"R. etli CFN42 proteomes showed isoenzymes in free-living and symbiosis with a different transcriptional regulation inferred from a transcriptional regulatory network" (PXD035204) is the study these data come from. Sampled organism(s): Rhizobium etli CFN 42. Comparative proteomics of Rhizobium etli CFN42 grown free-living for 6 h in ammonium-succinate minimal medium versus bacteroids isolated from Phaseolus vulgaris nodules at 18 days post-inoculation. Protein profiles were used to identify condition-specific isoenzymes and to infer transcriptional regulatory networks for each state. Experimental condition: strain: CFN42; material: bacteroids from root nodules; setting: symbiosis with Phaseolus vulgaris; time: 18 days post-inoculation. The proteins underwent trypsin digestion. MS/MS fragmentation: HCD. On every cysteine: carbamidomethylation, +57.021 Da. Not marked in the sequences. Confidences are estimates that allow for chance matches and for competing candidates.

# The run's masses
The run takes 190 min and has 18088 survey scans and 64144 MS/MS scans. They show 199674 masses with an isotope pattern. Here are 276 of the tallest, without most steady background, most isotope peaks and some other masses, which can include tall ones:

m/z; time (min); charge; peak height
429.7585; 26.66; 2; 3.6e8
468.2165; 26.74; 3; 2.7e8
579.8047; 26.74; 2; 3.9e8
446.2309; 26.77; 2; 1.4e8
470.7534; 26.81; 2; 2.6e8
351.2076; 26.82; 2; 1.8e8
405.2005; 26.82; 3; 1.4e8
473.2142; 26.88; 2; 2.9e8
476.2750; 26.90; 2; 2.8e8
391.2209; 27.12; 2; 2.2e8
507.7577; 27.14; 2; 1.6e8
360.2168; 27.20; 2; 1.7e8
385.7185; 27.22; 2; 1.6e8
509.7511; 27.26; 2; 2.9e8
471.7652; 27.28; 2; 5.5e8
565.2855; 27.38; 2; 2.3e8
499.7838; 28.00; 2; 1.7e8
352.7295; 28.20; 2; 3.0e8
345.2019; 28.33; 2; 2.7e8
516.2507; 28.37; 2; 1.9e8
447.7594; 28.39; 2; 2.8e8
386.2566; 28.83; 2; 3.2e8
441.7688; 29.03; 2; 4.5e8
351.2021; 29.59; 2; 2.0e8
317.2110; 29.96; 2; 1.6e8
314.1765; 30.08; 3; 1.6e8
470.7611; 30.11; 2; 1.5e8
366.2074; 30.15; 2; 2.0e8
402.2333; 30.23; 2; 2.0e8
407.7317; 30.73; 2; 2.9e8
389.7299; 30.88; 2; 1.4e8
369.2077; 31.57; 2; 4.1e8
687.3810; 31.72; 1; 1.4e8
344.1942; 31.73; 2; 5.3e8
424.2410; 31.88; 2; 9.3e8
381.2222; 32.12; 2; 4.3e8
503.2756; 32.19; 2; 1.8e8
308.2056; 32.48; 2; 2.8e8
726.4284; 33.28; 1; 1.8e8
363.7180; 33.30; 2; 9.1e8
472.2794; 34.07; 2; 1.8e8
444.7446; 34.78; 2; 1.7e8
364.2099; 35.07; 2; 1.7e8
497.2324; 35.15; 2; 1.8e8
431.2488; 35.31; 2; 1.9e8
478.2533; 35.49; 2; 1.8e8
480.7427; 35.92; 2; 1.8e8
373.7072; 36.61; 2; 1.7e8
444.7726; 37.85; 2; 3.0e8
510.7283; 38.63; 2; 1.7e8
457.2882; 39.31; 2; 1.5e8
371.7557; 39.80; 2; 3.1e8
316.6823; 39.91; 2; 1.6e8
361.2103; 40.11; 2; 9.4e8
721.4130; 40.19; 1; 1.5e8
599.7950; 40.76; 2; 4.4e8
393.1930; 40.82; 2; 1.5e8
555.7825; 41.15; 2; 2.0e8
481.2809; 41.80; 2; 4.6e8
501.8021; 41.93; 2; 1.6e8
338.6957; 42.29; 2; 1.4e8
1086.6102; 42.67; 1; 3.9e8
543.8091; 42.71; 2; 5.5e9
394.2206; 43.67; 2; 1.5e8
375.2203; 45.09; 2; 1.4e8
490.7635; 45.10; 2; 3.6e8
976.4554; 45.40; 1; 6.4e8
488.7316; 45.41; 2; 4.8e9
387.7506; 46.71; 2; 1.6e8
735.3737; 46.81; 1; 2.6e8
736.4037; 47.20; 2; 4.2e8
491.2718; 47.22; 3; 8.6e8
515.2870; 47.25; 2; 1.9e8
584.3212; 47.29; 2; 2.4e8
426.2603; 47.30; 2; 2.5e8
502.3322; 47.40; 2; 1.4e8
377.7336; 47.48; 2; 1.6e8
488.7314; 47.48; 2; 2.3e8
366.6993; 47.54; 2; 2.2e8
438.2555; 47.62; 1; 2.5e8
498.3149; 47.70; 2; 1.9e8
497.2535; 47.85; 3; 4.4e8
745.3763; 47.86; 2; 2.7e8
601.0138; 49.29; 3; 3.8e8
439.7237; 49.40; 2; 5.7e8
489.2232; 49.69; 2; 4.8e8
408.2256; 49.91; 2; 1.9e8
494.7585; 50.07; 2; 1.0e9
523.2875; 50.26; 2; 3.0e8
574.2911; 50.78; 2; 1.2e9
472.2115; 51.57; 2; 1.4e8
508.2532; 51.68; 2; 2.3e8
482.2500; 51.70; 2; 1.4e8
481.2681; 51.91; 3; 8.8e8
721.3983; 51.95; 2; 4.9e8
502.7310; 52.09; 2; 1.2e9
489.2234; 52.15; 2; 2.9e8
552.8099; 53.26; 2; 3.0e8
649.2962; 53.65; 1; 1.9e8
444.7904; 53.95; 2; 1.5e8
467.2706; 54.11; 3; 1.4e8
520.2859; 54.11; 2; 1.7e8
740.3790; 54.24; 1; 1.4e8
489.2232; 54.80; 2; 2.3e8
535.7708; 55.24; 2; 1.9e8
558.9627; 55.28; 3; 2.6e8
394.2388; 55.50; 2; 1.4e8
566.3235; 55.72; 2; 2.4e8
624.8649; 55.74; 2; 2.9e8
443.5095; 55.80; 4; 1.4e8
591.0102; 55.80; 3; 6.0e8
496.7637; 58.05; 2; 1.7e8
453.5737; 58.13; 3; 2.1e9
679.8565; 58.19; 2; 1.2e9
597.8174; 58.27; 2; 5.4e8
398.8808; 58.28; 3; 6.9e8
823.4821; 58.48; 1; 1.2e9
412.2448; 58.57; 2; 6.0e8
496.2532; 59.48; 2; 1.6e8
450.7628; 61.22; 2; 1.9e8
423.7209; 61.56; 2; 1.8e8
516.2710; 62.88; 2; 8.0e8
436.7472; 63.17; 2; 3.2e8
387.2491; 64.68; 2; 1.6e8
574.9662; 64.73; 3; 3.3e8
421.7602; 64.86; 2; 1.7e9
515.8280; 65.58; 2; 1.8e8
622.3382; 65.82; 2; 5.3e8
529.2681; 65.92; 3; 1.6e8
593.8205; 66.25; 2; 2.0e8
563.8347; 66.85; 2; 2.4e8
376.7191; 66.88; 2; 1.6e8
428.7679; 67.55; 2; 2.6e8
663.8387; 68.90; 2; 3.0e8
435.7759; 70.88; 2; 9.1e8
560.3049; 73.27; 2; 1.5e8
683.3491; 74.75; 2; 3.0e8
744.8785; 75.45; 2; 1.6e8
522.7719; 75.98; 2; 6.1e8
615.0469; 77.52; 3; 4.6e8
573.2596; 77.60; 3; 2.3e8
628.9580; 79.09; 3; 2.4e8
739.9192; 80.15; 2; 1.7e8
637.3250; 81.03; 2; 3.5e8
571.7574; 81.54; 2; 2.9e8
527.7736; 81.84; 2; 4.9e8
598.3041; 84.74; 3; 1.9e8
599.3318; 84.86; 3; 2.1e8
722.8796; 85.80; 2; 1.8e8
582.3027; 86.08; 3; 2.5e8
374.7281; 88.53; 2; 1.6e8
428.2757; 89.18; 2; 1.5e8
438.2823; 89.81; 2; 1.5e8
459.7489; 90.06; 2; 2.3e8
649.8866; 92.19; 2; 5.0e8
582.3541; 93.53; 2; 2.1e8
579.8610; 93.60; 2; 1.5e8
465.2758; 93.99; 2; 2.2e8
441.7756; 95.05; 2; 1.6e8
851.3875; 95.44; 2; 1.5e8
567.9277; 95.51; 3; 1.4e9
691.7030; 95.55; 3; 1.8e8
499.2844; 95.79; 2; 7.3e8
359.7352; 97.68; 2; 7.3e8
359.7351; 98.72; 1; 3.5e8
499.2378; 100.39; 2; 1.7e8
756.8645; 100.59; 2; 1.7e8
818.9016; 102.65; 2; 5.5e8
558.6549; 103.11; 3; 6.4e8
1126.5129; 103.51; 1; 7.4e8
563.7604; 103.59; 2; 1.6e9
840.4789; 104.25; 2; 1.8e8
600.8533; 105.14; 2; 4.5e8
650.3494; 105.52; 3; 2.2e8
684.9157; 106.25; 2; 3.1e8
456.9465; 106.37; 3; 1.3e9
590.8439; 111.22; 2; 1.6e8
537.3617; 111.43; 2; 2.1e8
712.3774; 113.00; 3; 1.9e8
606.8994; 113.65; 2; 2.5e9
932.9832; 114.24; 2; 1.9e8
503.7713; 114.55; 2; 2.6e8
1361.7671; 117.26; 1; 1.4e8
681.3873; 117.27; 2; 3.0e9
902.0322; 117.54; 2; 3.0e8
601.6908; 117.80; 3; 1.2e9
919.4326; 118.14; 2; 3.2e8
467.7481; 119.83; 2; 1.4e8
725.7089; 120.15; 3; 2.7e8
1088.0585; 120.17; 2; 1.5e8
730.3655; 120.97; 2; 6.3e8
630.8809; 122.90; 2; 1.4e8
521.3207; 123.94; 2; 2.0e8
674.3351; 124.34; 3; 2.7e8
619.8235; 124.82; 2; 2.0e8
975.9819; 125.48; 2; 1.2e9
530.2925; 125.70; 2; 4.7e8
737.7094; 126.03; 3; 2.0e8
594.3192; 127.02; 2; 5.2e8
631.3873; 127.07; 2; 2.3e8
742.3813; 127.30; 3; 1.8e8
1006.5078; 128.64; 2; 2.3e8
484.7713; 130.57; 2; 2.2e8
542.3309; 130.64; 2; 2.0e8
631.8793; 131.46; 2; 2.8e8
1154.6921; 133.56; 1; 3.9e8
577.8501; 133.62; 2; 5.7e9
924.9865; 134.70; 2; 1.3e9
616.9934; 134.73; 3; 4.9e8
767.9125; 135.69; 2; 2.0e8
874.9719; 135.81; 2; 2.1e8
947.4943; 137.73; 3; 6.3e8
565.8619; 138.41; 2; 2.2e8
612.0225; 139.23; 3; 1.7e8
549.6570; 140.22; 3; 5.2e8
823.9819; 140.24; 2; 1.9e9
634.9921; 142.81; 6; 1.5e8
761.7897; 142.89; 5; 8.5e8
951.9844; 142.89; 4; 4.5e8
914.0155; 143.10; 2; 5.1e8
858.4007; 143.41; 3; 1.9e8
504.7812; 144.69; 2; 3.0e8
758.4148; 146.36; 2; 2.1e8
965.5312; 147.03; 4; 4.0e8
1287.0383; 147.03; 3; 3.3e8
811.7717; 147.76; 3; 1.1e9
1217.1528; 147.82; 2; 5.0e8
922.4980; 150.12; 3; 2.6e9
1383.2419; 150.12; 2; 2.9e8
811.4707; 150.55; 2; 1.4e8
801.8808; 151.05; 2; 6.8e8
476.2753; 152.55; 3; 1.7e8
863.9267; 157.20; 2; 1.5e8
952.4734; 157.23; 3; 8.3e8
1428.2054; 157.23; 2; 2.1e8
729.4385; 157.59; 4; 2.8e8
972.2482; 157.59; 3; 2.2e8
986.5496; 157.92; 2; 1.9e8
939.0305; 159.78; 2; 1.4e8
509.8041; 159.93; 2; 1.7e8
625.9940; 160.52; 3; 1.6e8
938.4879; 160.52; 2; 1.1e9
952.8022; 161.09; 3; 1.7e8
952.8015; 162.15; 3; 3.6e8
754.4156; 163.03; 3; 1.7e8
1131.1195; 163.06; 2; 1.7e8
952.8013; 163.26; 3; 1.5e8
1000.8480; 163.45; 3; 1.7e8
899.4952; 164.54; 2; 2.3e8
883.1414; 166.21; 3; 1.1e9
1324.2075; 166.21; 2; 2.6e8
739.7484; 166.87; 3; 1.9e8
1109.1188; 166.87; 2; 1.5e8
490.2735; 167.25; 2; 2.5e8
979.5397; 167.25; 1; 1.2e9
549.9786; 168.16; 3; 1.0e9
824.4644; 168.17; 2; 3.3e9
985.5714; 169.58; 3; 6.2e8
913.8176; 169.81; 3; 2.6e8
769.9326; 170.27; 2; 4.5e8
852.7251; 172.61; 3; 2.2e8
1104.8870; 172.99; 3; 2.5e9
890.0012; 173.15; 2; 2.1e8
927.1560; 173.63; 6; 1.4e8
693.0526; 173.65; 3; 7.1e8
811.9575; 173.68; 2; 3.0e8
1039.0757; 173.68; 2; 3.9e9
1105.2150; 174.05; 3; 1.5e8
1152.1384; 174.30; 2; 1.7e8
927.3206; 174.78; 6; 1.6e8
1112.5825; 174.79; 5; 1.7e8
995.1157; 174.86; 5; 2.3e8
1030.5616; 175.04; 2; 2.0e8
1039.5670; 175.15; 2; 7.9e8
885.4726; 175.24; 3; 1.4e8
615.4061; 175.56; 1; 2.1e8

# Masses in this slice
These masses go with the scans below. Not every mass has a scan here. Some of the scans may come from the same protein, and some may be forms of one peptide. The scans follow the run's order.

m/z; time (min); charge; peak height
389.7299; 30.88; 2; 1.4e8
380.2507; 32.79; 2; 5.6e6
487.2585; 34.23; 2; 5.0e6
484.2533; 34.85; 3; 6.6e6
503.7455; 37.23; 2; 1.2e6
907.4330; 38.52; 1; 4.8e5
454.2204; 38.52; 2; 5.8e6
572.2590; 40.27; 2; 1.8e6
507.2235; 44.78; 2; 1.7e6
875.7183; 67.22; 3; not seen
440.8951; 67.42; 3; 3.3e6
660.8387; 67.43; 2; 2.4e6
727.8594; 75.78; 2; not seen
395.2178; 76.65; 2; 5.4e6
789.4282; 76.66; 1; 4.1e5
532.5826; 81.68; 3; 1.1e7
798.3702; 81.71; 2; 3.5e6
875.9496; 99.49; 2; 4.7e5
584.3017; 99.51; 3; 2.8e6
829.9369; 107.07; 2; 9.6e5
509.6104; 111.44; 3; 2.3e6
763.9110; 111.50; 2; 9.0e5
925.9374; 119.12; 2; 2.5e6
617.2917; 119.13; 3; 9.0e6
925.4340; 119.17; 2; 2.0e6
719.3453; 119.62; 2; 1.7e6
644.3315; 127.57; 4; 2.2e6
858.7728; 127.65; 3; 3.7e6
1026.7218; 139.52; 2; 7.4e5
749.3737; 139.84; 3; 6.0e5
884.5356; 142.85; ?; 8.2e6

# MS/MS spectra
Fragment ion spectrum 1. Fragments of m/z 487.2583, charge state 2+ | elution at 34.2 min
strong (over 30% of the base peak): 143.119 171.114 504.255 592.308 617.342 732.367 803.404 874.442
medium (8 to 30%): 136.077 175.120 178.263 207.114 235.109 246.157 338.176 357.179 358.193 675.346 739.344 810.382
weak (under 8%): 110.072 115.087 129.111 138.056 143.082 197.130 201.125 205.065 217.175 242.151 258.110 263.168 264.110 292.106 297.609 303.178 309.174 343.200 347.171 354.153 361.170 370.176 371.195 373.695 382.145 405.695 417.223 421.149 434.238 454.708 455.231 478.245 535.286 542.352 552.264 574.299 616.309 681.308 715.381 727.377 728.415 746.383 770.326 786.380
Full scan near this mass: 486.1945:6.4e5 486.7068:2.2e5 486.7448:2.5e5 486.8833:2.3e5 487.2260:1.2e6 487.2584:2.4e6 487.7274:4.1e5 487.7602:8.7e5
Explained peaks: 803.404 = y7 | 504.255 = y4 | 171.114 = b2 | 732.367 = y6 | 874.442 = y8 | 617.342 = y5 | 143.119 = a2 | 175.120 = y1 | 357.179 = b4 | 258.110 = internal-AAD | 417.223 = y3 | 242.151 = b3 | 115.087 = internal-AA-CO | 143.082 = internal-AA | 786.380 = y7-NH3 | 371.195 = internal-AADI | 201.125 = internal-IS | 309.174 = y5++ | 303.178 = y2
Matches:
  VAADISNQR	99%
From: Glutathione hydrolase proenzyme (ggt1, Q2K8A6)
Probable co-eluting peptide: YAM(ox)GTSTAR (2+, m/z 487.23): 235.109 = b2 | 246.157 = y2 | 382.145 = b3 | 434.238 = y4 | 535.286 = y5 | 592.308 = y6 | 739.344 = y7 | 810.382 = y8

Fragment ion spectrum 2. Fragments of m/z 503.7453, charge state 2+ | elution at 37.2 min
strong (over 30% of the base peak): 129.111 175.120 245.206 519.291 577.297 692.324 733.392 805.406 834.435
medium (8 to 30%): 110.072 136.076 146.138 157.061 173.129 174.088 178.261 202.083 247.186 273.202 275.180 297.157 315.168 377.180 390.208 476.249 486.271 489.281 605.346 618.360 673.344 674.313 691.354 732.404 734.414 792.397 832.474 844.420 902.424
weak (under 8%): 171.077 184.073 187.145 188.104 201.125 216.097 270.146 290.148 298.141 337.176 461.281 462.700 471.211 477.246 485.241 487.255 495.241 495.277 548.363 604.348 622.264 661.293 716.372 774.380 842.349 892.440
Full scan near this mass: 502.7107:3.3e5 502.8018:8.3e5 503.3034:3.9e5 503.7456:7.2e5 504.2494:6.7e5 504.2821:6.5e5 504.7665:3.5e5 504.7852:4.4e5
Explained peaks: 692.324 = y6 | 175.120 = y1 | 805.406 = y7 | 577.297 = y5 | 202.083 = b2 | 174.088 = a2 | 377.180 = y3 | 674.313 = y6-H2O | 315.168 = b3 | 297.157 = b3-H2O | 476.249 = y4 | 290.148 = y2 | 892.440 = y8 | 298.141 = b3-NH3 | 184.073 = b2-H2O
Matches:
  NSIDTVSDR	99%
From: Argininosuccinate lyase (argH, Q2K3P2)

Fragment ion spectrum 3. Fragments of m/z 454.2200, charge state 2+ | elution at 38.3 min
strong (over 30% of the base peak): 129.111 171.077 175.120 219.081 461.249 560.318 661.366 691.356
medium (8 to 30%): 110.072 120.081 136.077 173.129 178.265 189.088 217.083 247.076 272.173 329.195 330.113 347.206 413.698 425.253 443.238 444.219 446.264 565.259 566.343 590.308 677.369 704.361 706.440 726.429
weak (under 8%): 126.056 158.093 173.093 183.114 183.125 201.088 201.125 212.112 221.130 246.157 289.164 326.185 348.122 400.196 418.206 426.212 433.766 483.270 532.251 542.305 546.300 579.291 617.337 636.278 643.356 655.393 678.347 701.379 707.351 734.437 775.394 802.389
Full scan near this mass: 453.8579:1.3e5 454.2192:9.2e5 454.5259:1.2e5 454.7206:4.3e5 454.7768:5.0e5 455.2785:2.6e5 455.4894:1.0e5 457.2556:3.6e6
Explained peaks: 661.366 = y6 | 219.081 = a2 | 461.249 = y4 | 175.120 = y1 | 560.318 = y5 | 329.195 = y3-H2O | 443.238 = y4-H2O | 330.113 = b3-H2O | 247.076 = b2 | 173.129 = internal-TV-CO | 444.219 = y4-NH3 | 347.206 = y3 | 201.125 = internal-TV | 542.305 = y5-H2O | 246.157 = y2 | 158.093 = y1-NH3 | 173.093 = internal-TA | 348.122 = b3 | 643.356 = y6-H2O | 183.114 = internal-TV-H2O
Matches:
  DMTVNTAR	99%
From: Argininosuccinate lyase (argH, Q2K3P2)

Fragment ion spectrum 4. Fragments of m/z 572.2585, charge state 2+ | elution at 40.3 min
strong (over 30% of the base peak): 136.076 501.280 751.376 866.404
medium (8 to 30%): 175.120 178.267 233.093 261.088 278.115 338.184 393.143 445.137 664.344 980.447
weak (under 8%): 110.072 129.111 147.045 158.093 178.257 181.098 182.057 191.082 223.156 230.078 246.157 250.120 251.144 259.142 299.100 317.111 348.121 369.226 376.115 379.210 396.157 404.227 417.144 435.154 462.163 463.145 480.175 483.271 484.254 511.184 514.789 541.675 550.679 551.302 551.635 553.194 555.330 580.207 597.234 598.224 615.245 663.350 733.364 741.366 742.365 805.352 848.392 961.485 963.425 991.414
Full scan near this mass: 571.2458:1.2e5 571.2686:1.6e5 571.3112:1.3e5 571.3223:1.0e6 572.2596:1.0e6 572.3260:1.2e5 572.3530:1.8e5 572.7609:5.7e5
Explained peaks: 501.280 = y5 | 136.076 = immonium Y | 866.404 = y8 | 751.376 = y7 | 664.344 = y6 | 980.447 = y9 | 278.115 = b2 | 175.120 = y1 | 393.143 = b3 | 261.088 = b2-NH3 | 462.163 = b4-H2O | 404.227 = y4 | 250.120 = a2 | 484.254 = y5-NH3 | 463.145 = b4-NH3 | 376.115 = b3-NH3 | 230.078 = internal-ND | 480.175 = b4 | 299.100 = internal-NDS-H2O | 963.425 = y9-NH3 | 251.144 = y5++ | 317.111 = internal-NDS | 733.364 = y7-H2O | 246.157 = y2 | 848.392 = y8-H2O | 483.271 = y5-H2O | 158.093 = y1-NH3
Matches:
  YNDSYPGTAR	99%
From: Hypothetical conserved protein (RHE_CH01995, Q2K8Q6)

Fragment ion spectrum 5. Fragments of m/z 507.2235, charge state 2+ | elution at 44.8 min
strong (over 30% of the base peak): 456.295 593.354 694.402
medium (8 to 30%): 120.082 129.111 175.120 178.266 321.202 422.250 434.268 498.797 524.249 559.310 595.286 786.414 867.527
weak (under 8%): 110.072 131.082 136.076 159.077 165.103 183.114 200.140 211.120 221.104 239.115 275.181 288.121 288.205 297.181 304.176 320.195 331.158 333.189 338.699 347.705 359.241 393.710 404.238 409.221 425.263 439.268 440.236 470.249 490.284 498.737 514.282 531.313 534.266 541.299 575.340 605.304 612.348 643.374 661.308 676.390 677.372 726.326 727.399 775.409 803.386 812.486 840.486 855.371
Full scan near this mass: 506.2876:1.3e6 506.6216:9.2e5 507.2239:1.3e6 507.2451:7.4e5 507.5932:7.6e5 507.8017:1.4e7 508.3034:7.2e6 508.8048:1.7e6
Explained peaks: 175.120 = y1 | 524.249 = y4 | 595.286 = y5 | 726.326 = y6 | 855.371 = y7 | 131.082 = a2 | 159.077 = b2 | 409.221 = y3 | 136.076 = immonium Y | 288.121 = b3
Matches:
  SAEMADYAR	90%
From: Methyltransferase protein (RHE_CH00877, Q2KBU8)

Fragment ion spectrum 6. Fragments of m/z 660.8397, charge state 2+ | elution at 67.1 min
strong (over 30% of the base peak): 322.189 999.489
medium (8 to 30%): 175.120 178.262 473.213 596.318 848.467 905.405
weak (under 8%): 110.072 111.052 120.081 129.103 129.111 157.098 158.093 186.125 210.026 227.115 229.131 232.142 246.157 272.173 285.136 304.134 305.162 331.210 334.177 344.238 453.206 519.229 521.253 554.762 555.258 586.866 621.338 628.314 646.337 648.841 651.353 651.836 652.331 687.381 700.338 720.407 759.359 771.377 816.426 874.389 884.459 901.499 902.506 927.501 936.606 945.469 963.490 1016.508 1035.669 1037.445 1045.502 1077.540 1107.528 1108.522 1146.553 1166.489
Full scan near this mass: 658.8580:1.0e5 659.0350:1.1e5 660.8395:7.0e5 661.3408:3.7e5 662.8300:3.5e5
Explained peaks: 999.489 = b9 | 322.189 = y2 | 473.213 = b4 | 175.120 = y1 | 848.467 = y7 | 652.331 = precursor-NH3++ | 621.338 = y5 | 1077.540 = y9 | 305.162 = y2-NH3 | 771.377 = b7 | 700.338 = b6 | 158.093 = y1-NH3 | 1146.553 = b10 | 227.115 = b2-NH3 | 720.407 = y6 | 884.459 = b8 | 963.490 = y8 | 651.836 = precursor-H2O++ | 120.081 = immonium F
Matches:
  SRNDQVALDFR	99%
From: Argininosuccinate lyase (argH, Q2K3P2)

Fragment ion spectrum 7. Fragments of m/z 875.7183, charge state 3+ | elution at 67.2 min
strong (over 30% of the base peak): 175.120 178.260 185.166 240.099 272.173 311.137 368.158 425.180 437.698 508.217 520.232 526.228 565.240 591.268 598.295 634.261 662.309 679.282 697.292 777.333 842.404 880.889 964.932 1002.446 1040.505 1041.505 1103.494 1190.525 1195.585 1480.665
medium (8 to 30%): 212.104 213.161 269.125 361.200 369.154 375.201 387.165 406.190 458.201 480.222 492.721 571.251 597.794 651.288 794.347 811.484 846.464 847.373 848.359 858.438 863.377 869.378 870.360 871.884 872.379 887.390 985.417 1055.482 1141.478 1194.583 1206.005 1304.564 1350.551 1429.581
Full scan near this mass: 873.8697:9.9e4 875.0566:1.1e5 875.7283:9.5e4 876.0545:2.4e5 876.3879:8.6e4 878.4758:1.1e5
Explained peaks: 679.282 = b8-H2O | 880.889 = y17++ | 662.309 = y6 | 1002.446 = y9 | 526.228 = b6 | 1103.494 = y10 | 437.698 = y8++ | 964.932 = y19++ | 508.217 = b6-H2O | 591.268 = y5 | 520.232 = y4 | 425.180 = b5 | 368.158 = b4 | 175.120 = y1 | 311.137 = b3 | 777.333 = y7 | 1190.525 = y11 | 240.099 = b2 | 697.292 = b8 | 565.240 = b7-H2O | 872.379 = y17-NH3++ | 794.347 = b9 | 571.251 = internal-PTSGNN | 848.359 = b10-NH3 | 492.721 = y9-H2O++ | 985.417 = y9-NH3 | 269.125 = internal-GNP | 212.104 = a2 | 406.190 = y3 | 871.884 = y17-H2O++ | 1304.564 = y12 | 847.373 = b10-H2O
Matches:
  (pyro)-QQAGGTGNPAPTSGNNSTQPDAANACR	99%
From: Oxidoreductase (RHE_CH01800, Q2K991)

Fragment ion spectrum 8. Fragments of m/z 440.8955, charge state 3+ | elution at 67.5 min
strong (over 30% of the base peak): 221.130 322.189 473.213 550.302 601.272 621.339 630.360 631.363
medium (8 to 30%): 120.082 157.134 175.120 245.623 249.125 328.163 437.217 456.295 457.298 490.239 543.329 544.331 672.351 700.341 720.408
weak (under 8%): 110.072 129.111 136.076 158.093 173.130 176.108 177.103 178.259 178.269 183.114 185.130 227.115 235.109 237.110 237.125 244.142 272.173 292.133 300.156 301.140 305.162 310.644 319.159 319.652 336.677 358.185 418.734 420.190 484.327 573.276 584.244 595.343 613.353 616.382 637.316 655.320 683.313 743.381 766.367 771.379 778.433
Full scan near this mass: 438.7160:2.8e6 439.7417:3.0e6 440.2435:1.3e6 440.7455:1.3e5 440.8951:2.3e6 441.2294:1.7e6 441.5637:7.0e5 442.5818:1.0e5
The same neutral mass as scan 6, in a different charge state and at about the same time. Shared peaks include scan 6's b4, b6, b7, y1, y2, y5 and y6.
Explained peaks: 322.189 = y2 | 601.272 = b5 | 621.339 = y5 | 473.213 = b4 | 550.302 = y4 | 437.217 = y3 | 700.341 = b6 | 175.120 = y1 | 120.082 = immonium F | 720.408 = y6 | 157.134 = internal-AL-CO | 305.162 = y2-NH3 | 771.379 = b7 | 301.140 = b5++ | 237.110 = b4++ | 573.276 = a5 | 358.185 = b3 | 185.130 = internal-AL | 683.313 = b6-NH3 | 158.093 = y1-NH3 | 227.115 = b2-NH3 | 743.381 = a7 | 584.244 = b5-NH3 | 300.156 = internal-ALD | 420.190 = y3-NH3 | 244.142 = b2 | 292.133 = b5-H2O++
Matches:
  SRNDQVALDFR	99%
From: Argininosuccinate lyase (argH, Q2K3P2)

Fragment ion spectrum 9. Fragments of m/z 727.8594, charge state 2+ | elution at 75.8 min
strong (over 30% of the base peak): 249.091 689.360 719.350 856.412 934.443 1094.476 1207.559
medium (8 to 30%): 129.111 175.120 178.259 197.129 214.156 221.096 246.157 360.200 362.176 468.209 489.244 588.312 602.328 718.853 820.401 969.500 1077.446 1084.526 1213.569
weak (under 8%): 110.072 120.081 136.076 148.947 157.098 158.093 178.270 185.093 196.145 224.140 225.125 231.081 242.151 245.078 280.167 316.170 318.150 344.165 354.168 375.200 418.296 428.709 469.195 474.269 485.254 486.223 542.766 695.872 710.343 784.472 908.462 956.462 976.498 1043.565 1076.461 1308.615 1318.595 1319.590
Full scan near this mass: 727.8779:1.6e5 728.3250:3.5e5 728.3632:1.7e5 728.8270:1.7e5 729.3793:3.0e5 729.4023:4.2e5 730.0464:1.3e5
Explained peaks: 719.350 = y6 | 856.412 = y7 | 718.853 = precursor-H2O++ | 1213.569 = y10 | 246.157 = y2 | 175.120 = y1 | 214.156 = a2 | 969.500 = y8 | 588.312 = y5 | 1084.526 = y9 | 468.209 = b4-H2O | 428.709 = y7++ | 485.254 = y8++ | 469.195 = b4-NH3 | 486.223 = b4 | 224.140 = b2-H2O | 110.072 = immonium H | 242.151 = b2 | 474.269 = y4 | 354.168 = b3-NH3 | 375.200 = y3 | 225.125 = b2-NH3 | 542.766 = y9++ | 158.093 = y1-NH3
Matches:
  QLEDIHMNVEAR	99%
From: Argininosuccinate lyase (argH, Q2K3P2)
Probable co-eluting peptide: M(ox)TICNMSIEGGAR (2+, m/z 728.33): 249.091 = b2 | 360.200 = y4 | 362.176 = b3 | 489.244 = y5 | 602.328 = y6 | 689.360 = y7 | 820.401 = y8 | 934.443 = y9 | 1094.476 = y10 | 1207.559 = y11 | 1308.615 = y12

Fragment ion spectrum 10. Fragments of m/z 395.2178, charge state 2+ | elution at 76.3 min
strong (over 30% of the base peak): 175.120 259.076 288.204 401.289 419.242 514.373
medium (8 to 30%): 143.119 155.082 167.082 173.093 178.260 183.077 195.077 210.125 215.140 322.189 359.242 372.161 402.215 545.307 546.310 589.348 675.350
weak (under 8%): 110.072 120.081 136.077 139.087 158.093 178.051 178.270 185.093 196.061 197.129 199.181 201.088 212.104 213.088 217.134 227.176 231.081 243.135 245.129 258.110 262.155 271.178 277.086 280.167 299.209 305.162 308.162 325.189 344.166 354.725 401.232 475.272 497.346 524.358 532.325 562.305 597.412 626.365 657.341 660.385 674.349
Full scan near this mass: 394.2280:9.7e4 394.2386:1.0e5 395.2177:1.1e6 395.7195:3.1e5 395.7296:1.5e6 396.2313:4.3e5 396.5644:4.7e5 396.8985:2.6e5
Explained peaks: 419.242 = y3 | 175.120 = y1 | 589.348 = y5 | 183.077 = b2-H2O | 402.215 = y3-NH3 | 173.093 = a2 | 322.189 = y2 | 660.385 = y6 | 158.093 = y1-NH3 | 120.081 = immonium F | 258.110 = b3 | 401.232 = y3-H2O | 305.162 = y2-NH3 | 201.088 = b2 | 532.325 = y4
Matches:
  EAGLPFR	99%
From: Argininosuccinate lyase (argH, Q2K3P2)

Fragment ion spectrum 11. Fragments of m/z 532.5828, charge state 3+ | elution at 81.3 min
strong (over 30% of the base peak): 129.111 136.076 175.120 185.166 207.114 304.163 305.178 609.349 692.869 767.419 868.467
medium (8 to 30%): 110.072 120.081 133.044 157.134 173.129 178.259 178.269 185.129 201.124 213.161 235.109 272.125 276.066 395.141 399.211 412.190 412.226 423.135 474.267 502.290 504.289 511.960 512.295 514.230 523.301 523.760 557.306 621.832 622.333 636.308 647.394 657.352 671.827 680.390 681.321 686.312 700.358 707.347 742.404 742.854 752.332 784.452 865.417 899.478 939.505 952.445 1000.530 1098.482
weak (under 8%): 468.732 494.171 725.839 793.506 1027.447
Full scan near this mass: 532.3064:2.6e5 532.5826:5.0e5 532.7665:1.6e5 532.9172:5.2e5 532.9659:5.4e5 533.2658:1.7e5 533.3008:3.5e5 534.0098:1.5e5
Explained peaks: 609.349 = y5 | 207.114 = a2 | 136.076 = immonium Y | 175.120 = y1 | 767.419 = y7 | 305.178 = y5++ | 868.467 = y8 | 235.109 = b2 | 110.072 = immonium H | 680.390 = y6 | 399.211 = y3 | 120.081 = immonium F | 939.505 = y9 | 276.066 = internal-CD | 423.135 = internal-CDF | 681.321 = y12++ | 512.295 = y4 | 133.044 = immonium C(cam) | 201.124 = internal-LS | 395.141 = b3 | 173.129 = internal-LS-CO | 494.171 = internal-CDFA
Matches:
  AYCDFATSAPLSHR	99%
From: Nitrogenase-stabilizing/protective protein NifW (nifW, Q8KLB6)

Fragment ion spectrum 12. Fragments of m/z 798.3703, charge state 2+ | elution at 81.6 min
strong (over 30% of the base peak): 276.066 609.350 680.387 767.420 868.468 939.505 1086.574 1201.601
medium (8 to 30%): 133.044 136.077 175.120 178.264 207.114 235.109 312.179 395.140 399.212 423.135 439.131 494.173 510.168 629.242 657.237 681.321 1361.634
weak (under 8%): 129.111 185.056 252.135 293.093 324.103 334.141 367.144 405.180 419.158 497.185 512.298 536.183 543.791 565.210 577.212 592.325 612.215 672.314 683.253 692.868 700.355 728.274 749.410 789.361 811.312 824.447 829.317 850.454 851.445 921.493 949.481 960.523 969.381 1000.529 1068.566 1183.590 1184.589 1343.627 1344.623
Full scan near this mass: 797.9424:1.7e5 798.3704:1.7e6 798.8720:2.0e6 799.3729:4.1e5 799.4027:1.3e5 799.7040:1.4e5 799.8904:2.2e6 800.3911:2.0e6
Same neutral mass as scan 11, in a different charge state and at about the same time. The peaks in common include that scan's y3, y4, y5, y6, y7, y8, y9 and y12++.
Explained peaks: 868.468 = y8 | 939.505 = y9 | 609.350 = y5 | 767.420 = y7 | 1201.601 = y11 | 1086.574 = y10 | 276.066 = internal-CD | 680.387 = y6 | 207.114 = a2 | 133.044 = immonium C(cam) | 1361.634 = y12 | 423.135 = internal-CDF | 395.140 = b3 | 510.168 = b4 | 235.109 = b2 | 175.120 = y1 | 494.173 = internal-CDFA | 136.077 = immonium Y | 439.131 = internal-YCD | 399.212 = y3 | 681.321 = y12++ | 629.242 = a5 | 312.179 = y2 | 657.237 = b5 | 921.493 = y9-H2O | 728.274 = b6 | 334.141 = internal-DFA | 324.103 = internal-YC | 850.454 = y8-H2O | 592.325 = y5-NH3 | 1068.566 = y10-H2O | 672.314 = y12-H2O++ | 1184.589 = y11-H2O M+1 | 851.445 = y8-NH3 | 1183.590 = y11-H2O | 789.361 = precursor-H2O++ | 829.317 = b7 | 749.410 = y7-H2O | 1344.623 = y12-H2O M+1 | 543.791 = y10++ | 969.381 = b9-H2O | 367.144 = a3 | 512.298 = y4 | 1343.627 = y12-H2O | 811.312 = b7-H2O
Matches:
  AYCDFATSAPLSHR	99%
From: Nitrogenase-stabilizing/protective protein NifW (nifW, Q8KLB6)

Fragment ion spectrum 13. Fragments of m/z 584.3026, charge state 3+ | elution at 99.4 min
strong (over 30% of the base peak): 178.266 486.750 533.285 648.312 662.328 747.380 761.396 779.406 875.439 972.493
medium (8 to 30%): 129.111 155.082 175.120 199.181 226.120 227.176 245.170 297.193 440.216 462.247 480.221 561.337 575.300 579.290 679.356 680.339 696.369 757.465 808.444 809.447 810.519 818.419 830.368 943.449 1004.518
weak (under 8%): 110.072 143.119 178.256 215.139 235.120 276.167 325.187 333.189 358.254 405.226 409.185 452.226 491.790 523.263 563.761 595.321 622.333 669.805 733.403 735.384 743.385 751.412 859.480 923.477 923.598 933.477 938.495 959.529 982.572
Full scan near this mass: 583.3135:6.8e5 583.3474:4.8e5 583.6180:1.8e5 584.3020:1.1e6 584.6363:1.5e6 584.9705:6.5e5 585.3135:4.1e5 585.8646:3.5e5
Explained peaks: 486.750 = y9++ | 648.312 = y5 | 875.439 = y8 | 972.493 = y9 | 761.396 = b8-H2O | 662.328 = b7-H2O | 533.285 = y4 | 779.406 = b8 | 747.380 = y6 | 680.339 = b7 | 818.419 = y7 | 226.120 = internal-PGA | 155.082 = internal-PG | 579.290 = b6 | 175.120 = y1 | 462.247 = y3 | 480.221 = b5 | 440.216 = internal-PGAVD | 1004.518 = b11 | 325.187 = internal-VPGA | 405.226 = internal-PHAV | 933.477 = b10 | 110.072 = immonium H | 235.120 = internal-PH | 409.185 = b4 | 452.226 = a5 | 276.167 = y2 | 751.412 = a8
Matches:
  SSPHAVTVPGAVDAWTR	99%
From: Glutathione hydrolase proenzyme (ggt1, Q2K8A6)

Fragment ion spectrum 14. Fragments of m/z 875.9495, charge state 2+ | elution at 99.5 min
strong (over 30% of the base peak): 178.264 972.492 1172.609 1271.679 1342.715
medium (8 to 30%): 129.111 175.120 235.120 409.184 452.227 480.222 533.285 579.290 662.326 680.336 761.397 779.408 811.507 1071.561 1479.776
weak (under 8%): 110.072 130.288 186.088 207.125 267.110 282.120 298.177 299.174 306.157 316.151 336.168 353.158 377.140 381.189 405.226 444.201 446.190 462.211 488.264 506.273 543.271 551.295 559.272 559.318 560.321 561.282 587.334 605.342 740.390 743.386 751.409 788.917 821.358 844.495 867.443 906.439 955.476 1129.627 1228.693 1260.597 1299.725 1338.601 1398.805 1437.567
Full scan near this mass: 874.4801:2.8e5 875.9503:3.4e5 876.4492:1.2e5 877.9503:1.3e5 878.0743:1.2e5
The same neutral mass as scan 13, at another charge and at about the same time. The peaks in common include scan 13's b4, b5, b6, b7, b8, y1, y4 and y9.
Explained peaks: 972.492 = y9 | 1172.609 = y11 | 1271.679 = y12 | 1342.715 = y13 | 480.222 = b5 | 235.120 = internal-PH | 1071.561 = y10 | 533.285 = y4 | 409.184 = b4 | 761.397 = b8-H2O | 579.290 = b6 | 175.120 = y1 | 680.336 = b7 | 452.227 = a5 | 662.326 = b7-H2O | 779.408 = b8 | 1479.776 = y14 | 788.917 = y15++ | 306.157 = internal-PHA | 405.226 = internal-PHAV | 381.189 = a4 | 551.295 = a6 | 207.125 = internal-PH-CO | 462.211 = b5-H2O | 605.342 = internal-PHAVTV | 110.072 = immonium H | 867.443 = precursor-NH3++ | 740.390 = y14++ | 506.273 = internal-PHAVT | 561.282 = b6-H2O | 298.177 = internal-TVP | 751.409 = a8
Matches:
  SSPHAVTVPGAVDAWTR	99%
From: Glutathione hydrolase proenzyme (ggt1, Q2K8A6)

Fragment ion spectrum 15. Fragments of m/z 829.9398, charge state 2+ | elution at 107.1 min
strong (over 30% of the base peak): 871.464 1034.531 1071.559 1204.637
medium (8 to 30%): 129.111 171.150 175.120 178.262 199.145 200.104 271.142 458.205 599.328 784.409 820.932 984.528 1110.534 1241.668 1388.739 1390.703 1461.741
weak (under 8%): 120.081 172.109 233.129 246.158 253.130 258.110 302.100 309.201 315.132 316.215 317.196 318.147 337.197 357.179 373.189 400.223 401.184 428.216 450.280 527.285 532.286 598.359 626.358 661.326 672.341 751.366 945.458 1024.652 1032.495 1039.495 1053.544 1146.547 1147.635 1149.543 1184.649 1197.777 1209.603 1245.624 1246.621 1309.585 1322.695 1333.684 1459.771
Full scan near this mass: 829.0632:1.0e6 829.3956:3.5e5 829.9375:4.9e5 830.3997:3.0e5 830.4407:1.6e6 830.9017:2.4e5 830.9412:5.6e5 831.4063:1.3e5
Explained peaks: 1071.559 = y11 | 599.328 = y6 | 1241.668 = y13 | 984.528 = y10 | 784.409 = y8 | 175.120 = y1 | 458.205 = b5-NH3 | 1388.739 = y14 | 271.142 = b3 | 200.104 = b2 | 820.932 = precursor-H2O++ | 1053.544 = y11-H2O | 120.081 = immonium F | 1184.649 = y12 | 1459.771 = y15 | 246.158 = y2 | 401.184 = b4-NH3 | 253.130 = b3-H2O | 317.196 = y3 | 172.109 = a2
Matches:
  QAAFGLSISGQPGQAAR	99%
From: DNA polymerase III subunit epsilon (dnaQ, Q2KE97)

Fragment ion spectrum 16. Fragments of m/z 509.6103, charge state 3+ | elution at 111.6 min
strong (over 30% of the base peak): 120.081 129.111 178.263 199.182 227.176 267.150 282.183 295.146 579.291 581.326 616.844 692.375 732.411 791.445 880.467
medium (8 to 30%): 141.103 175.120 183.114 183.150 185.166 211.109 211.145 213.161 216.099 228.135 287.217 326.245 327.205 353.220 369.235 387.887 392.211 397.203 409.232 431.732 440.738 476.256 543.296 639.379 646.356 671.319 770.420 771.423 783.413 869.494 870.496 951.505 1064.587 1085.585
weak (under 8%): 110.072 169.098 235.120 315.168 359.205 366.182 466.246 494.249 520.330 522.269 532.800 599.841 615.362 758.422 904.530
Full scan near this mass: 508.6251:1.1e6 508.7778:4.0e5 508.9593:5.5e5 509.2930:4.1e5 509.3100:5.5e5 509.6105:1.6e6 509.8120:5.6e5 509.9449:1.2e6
Explained peaks: 120.081 = immonium F | 267.150 = a2 | 880.467 = y8 | 581.326 = y11++ | 282.183 = internal-APL | 295.146 = b2 | 616.844 = y12++ | 440.738 = y8++ | 175.120 = y1 | 646.356 = y6 | 392.211 = y7++ | 951.505 = y9 | 211.145 = internal-PL | 476.256 = y9++ | 353.220 = internal-APLA | 183.150 = internal-PL-CO | 387.887 = y11+++ | 185.166 = internal-VI-CO | 431.732 = y8-H2O++ | 783.413 = y7 | 1064.587 = y10 | 141.103 = internal-AP-CO | 213.161 = internal-VI | 110.072 = immonium H | 532.800 = y10++ | 169.098 = internal-AP | 315.168 = y6-NH3++ | 235.120 = internal-PH | 366.182 = b3
Matches:
  FFAPLAPHGSVIDR	99%
From: Hypothetical conserved protein (RHE_CH01995, Q2K8Q6)

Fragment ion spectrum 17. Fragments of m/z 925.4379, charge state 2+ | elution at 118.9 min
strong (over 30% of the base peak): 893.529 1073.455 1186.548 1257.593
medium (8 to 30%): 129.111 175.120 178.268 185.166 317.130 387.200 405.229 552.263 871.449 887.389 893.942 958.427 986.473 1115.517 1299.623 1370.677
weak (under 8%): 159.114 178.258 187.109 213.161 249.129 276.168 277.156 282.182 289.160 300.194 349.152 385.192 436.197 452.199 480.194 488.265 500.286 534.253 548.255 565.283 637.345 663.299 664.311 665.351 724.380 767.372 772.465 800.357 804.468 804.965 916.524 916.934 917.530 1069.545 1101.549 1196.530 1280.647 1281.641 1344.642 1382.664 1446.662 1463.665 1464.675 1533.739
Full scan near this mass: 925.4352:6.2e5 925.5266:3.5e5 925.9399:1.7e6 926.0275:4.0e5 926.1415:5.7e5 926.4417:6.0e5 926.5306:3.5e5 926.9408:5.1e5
Explained peaks: 1186.548 = y10 | 1257.593 = y11 | 387.200 = y3 | 317.130 = b3 | 1370.677 = y12 | 1115.517 = y9 | 175.120 = y1 | 871.449 = y7 | 986.473 = y8 | 1533.739 = y13 | 480.194 = b4 | 500.286 = y4 | 724.380 = y6 | 452.199 = a4 | 637.345 = y5 | 349.152 = internal-GQY | 1464.675 = b13 M+1 | 1463.665 = b13 | 664.311 = b6 | 767.372 = y13++
Matches:
  MGQYLAAEDFSHLPDR	99%
From: Nitrogenase-stabilizing/protective protein NifW (nifW, Q8KLB6)

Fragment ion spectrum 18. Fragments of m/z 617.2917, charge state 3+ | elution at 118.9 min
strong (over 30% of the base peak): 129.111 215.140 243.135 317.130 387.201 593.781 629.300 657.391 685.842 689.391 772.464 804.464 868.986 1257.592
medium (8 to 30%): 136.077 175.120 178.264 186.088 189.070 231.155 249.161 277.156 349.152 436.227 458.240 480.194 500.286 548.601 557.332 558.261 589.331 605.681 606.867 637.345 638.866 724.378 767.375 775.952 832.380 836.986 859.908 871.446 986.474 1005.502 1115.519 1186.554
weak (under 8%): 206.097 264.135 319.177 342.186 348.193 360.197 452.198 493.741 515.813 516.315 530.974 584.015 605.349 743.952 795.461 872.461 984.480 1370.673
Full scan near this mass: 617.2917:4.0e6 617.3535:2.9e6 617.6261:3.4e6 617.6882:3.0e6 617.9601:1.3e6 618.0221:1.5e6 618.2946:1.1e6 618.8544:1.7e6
The same neutral mass as scan 17, at another charge and at about the same time. The peaks in common include scan 17's y6, y7, y8, y9, y10, y11, y12 and y13++.
Explained peaks: 629.300 = y11++ | 387.201 = y3 | 593.781 = y10++ | 685.842 = y12++ | 317.130 = b3 | 1257.592 = y11 | 767.375 = y13++ | 1186.554 = y10 | 175.120 = y1 | 500.286 = y4 | 986.474 = y8 | 724.378 = y6 | 637.345 = y5 | 1115.519 = y9 | 859.908 = y15++ | 349.152 = internal-GQY | 871.446 = y7 | 558.261 = y9++ | 136.077 = immonium Y | 189.070 = b2 | 436.227 = y7++ | 480.194 = b4 | 348.193 = internal-YLA | 493.741 = y8++ | 319.177 = y5++ | 452.198 = a4 | 1370.673 = y12
Matches:
  MGQYLAAEDFSHLPDR	99%
From: Nitrogenase-stabilizing/protective protein NifW (nifW, Q8KLB6)

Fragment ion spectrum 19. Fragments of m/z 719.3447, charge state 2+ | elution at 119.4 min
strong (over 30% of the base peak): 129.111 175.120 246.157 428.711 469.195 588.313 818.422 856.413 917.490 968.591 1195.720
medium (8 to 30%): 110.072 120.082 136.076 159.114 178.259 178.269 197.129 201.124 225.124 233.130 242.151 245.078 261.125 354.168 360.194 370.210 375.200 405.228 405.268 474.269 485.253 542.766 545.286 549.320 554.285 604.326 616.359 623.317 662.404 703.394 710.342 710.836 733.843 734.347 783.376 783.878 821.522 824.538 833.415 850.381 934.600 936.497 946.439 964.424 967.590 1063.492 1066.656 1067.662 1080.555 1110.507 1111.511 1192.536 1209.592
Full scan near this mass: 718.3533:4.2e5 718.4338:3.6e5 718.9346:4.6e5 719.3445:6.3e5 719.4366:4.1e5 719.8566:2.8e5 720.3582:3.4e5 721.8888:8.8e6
Relative to scan 9, the neutral mass is about 17.03 Da lighter. The peaks in common include that scan's y2, y3, y4, y5, y7, y7++, y8++ and y9++. Shifted by that mass: scan 9's b2 to 225.124, b4 to 469.195.
Explained peaks: 856.413 = y7 | 428.711 = y7++ | 588.313 = y5 | 246.157 = y2 | 175.120 = y1 | 469.195 = b4 | 110.072 = immonium H | 1192.536 = b10 | 485.253 = y8++ | 710.836 = precursor-NH3++ | 710.342 = precursor-H2O++ | 245.078 = internal-ED | 964.424 = b8 | 850.381 = b7 | 474.269 = y4 | 375.200 = y3 | 542.766 = y9++ | 225.124 = b2 | 354.168 = b3 | 1063.492 = b9 | 197.129 = a2
Matches:
  (pyro)-QLEDIHMNVEAR	99%
From: Argininosuccinate lyase (argH, Q2K3P2)

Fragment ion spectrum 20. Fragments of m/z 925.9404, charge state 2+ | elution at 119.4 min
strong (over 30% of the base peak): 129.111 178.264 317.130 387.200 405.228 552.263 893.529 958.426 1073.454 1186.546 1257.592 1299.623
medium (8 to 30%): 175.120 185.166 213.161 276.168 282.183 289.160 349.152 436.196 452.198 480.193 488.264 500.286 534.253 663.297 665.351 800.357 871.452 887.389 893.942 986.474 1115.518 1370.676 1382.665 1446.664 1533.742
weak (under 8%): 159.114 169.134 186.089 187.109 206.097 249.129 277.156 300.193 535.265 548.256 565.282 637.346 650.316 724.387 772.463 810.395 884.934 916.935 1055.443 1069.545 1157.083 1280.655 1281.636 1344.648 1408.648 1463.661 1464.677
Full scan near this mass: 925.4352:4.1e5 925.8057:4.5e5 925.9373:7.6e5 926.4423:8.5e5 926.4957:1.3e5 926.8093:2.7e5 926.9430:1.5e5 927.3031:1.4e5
Explained peaks: 1186.546 = y10 | 1257.592 = y11 | 387.200 = y3 | 317.130 = b3 | 1370.676 = y12 | 1115.518 = y9 | 175.120 = y1 | 871.452 = y7 | 986.474 = y8 | 1533.742 = y13 | 480.193 = b4 | 500.286 = y4 | 452.198 = a4 | 349.152 = internal-GQY | 637.346 = y5 | 1464.677 = b13 M+1 | 1463.661 = b13
Matches:
  MGQYLAAEDFSHLPDR picked at isotope +1	90%
From: Nitrogenase-stabilizing/protective protein NifW (nifW, Q8KLB6)

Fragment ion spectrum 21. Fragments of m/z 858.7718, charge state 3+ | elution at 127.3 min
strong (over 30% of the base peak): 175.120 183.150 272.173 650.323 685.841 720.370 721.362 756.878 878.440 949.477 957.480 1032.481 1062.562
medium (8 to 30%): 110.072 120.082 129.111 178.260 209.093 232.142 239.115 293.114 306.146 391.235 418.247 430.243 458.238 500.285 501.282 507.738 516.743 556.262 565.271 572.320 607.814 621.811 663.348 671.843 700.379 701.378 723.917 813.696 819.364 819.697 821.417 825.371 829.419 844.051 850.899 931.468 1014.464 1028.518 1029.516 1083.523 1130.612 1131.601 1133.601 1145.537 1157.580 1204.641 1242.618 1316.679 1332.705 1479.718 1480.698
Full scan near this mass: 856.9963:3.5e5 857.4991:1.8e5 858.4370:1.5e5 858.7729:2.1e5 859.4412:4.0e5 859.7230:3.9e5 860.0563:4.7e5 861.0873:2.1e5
Explained peaks: 878.440 = y8 | 949.477 = y9 | 721.362 = b14++ | 175.120 = y1 | 685.841 = b13++ | 650.323 = b12++ | 756.878 = b15++ | 1062.562 = y10 | 720.370 = y6 | 1032.481 = b9 | 1133.601 = y11 | 500.285 = y4 | 516.743 = b9++ | 701.378 = b6 | 507.738 = b9-H2O++ | 821.417 = y7 | 621.811 = b11++ | 1204.641 = y12 | 1332.705 = y14 | 565.271 = b10++ | 663.348 = y5 | 1014.464 = b9-H2O | 110.072 = immonium H | 1242.618 = b11 | 556.262 = b10-H2O++ | 931.468 = y9-H2O
Matches:
  HAIEHLDESPIGAAALAGTGYPIDR	99%
From: Argininosuccinate lyase (argH, Q2K3P2)

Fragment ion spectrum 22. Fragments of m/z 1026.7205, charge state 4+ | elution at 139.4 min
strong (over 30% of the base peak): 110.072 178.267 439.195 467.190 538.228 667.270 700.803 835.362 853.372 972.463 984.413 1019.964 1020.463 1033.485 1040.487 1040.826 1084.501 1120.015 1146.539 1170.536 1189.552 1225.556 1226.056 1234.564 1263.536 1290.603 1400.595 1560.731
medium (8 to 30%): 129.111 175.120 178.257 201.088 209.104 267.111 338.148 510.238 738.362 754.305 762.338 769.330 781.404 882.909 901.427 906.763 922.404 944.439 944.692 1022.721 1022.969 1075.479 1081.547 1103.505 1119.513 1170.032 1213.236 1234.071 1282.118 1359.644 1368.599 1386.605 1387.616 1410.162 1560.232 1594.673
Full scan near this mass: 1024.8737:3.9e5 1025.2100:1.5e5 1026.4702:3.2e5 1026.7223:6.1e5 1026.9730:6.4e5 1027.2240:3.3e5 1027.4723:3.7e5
Explained peaks: 110.072 = immonium H | 1020.463 = y17++ M+1 | 1040.826 = y27+++ M+1 | 1226.056 = y21-NH3++ M+1 | 1019.964 = y17++ | 1263.536 = y10 | 984.413 = b9 | 538.228 = b5 | 467.190 = b4 | 1400.595 = y11 | 1234.564 = y21++ M+1 | 835.362 = b8-H2O | 667.270 = b6 | 1170.536 = y20++ M+1 | 1225.556 = y21-NH3++ | 853.372 = b8 | 700.803 = y11++ | 1560.731 = y27++ M+1 | 1120.015 = y19++ M+1 | 1040.487 = y27+++ | 972.463 = y8 | 439.195 = a4 | 1290.603 = y22++ | 1075.479 = y18-NH3++ | 1234.071 = y21++ | 267.111 = internal-EH | 1170.032 = y20++ | 1103.505 = y9 | 901.427 = y7 | 754.305 = b7 | 769.330 = y12++ | 762.338 = b14++ | 1594.673 = y13 | 1368.599 = b13-H2O | 175.120 = y1 | 1387.616 = b13 M+1 | 209.104 = internal-HA | 338.148 = internal-EHA | 1560.232 = y27++ | 1119.513 = y19++ | 201.088 = b2 | 882.909 = b16++ | 738.362 = y6 | 1386.605 = b13
Matches:
  AEEHAESVMPGFTHLQTAQPVTFGHHCMAYVEMFGR picked at isotope +1	99%
From: Argininosuccinate lyase (argH, Q2K3P2)

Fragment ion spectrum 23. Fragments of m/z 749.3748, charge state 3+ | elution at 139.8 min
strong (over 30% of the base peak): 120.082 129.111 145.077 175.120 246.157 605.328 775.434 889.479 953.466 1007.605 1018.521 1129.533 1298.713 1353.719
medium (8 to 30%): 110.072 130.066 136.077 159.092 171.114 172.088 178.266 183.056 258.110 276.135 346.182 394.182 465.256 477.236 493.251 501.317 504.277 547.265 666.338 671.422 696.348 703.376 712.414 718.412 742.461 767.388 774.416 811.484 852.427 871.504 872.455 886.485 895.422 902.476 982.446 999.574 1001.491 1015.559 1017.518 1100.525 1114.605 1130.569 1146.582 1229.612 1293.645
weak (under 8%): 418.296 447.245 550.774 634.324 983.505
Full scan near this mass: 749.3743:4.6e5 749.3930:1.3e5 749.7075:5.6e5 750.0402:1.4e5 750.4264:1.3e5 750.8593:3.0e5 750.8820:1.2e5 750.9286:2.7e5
Explained peaks: 605.328 = y5 | 1018.521 = y9 | 889.479 = y8 | 775.434 = y7 | 175.120 = y1 | 953.466 = b9 | 120.082 = immonium F | 767.388 = b8 | 159.092 = immonium W | 1146.582 = y10 | 1100.525 = b10 | 258.110 = internal-QE | 1001.491 = y9-NH3 | 718.412 = y6 | 504.277 = y4 | 110.072 = immonium H | 171.114 = a2 | 276.135 = internal-FQ | 1293.645 = y11 | 696.348 = b7 | 477.236 = b9++ | 872.455 = y8-NH3 | 550.774 = b10++
Matches:
  TPAAAHFAWFQENGITSIER	99%
From: Glutathione hydrolase proenzyme (ggt1, Q2K8A6)

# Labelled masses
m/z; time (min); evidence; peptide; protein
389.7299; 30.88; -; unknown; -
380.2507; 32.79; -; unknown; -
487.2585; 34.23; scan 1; VAADISNQR; ggt1
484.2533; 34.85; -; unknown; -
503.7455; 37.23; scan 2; NSIDTVSDR; argH
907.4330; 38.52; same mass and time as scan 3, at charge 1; DMTVNTAR; argH
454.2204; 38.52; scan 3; DMTVNTAR; argH
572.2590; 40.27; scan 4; YNDSYPGTAR; Hypothetical conserved protein (Q2K8Q6)
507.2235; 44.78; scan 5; SAEMADYAR; Methyltransferase protein (Q2KBU8)
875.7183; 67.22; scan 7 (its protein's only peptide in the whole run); (pyro)-QQAGGTGNPAPTSGNNSTQPDAANACR; Oxidoreductase (Q2K991) (rests on one peptide)
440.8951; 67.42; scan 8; SRNDQVALDFR; argH
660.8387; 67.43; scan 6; SRNDQVALDFR; argH
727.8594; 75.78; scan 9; QLEDIHMNVEAR; argH
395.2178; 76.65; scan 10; EAGLPFR; argH
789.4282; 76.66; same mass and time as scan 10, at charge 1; EAGLPFR; argH
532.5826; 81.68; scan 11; AYCDFATSAPLSHR; nifW
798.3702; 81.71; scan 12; AYCDFATSAPLSHR; nifW
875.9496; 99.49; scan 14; SSPHAVTVPGAVDAWTR; ggt1
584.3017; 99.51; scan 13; SSPHAVTVPGAVDAWTR; ggt1
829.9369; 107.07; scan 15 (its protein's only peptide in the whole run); QAAFGLSISGQPGQAAR; dnaQ (rests on one peptide)
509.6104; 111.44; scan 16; FFAPLAPHGSVIDR; Hypothetical conserved protein (Q2K8Q6)
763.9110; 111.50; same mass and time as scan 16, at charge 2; FFAPLAPHGSVIDR; Hypothetical conserved protein (Q2K8Q6)
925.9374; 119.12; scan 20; MGQYLAAEDFSHLPDR picked at isotope +1; nifW
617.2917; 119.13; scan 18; MGQYLAAEDFSHLPDR; nifW
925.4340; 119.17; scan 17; MGQYLAAEDFSHLPDR; nifW
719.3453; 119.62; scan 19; (pyro)-QLEDIHMNVEAR; argH
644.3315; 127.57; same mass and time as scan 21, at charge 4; HAIEHLDESPIGAAALAGTGYPIDR; argH
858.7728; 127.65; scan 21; HAIEHLDESPIGAAALAGTGYPIDR; argH
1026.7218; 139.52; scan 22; AEEHAESVMPGFTHLQTAQPVTFGHHCMAYVEMFGR picked at isotope +1; argH
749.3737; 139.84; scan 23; TPAAAHFAWFQENGITSIER; ggt1
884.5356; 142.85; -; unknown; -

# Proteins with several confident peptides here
- Scans 1, 13, 14 and 23: 3 peptides of Glutathione hydrolase proenzyme (ggt1, Q2K8A6). These scans cover residues 86-122 and 153-161 of its 530 residues.
- Scans 2, 3, 6, 8, 9, 10, 19, 21 and 22: 7 peptides of Argininosuccinate lyase (argH, Q2K3P2). These scans cover residues 90-101, 118-128, 153-188, 195-219, 234-242, 358-365 and 387-393 of its 467 residues.
- Scans 4 and 16: 2 peptides of Hypothetical conserved protein (RHE_CH01995, Q2K8Q6). These scans cover residues 45-58 and 81-90 of its 456 residues.
- Scans 11, 12, 17, 18 and 20: 2 peptides of Nitrogenase-stabilizing/protective protein NifW (nifW, Q8KLB6). These scans cover residues 53-68 and 81-94 of its 127 residues.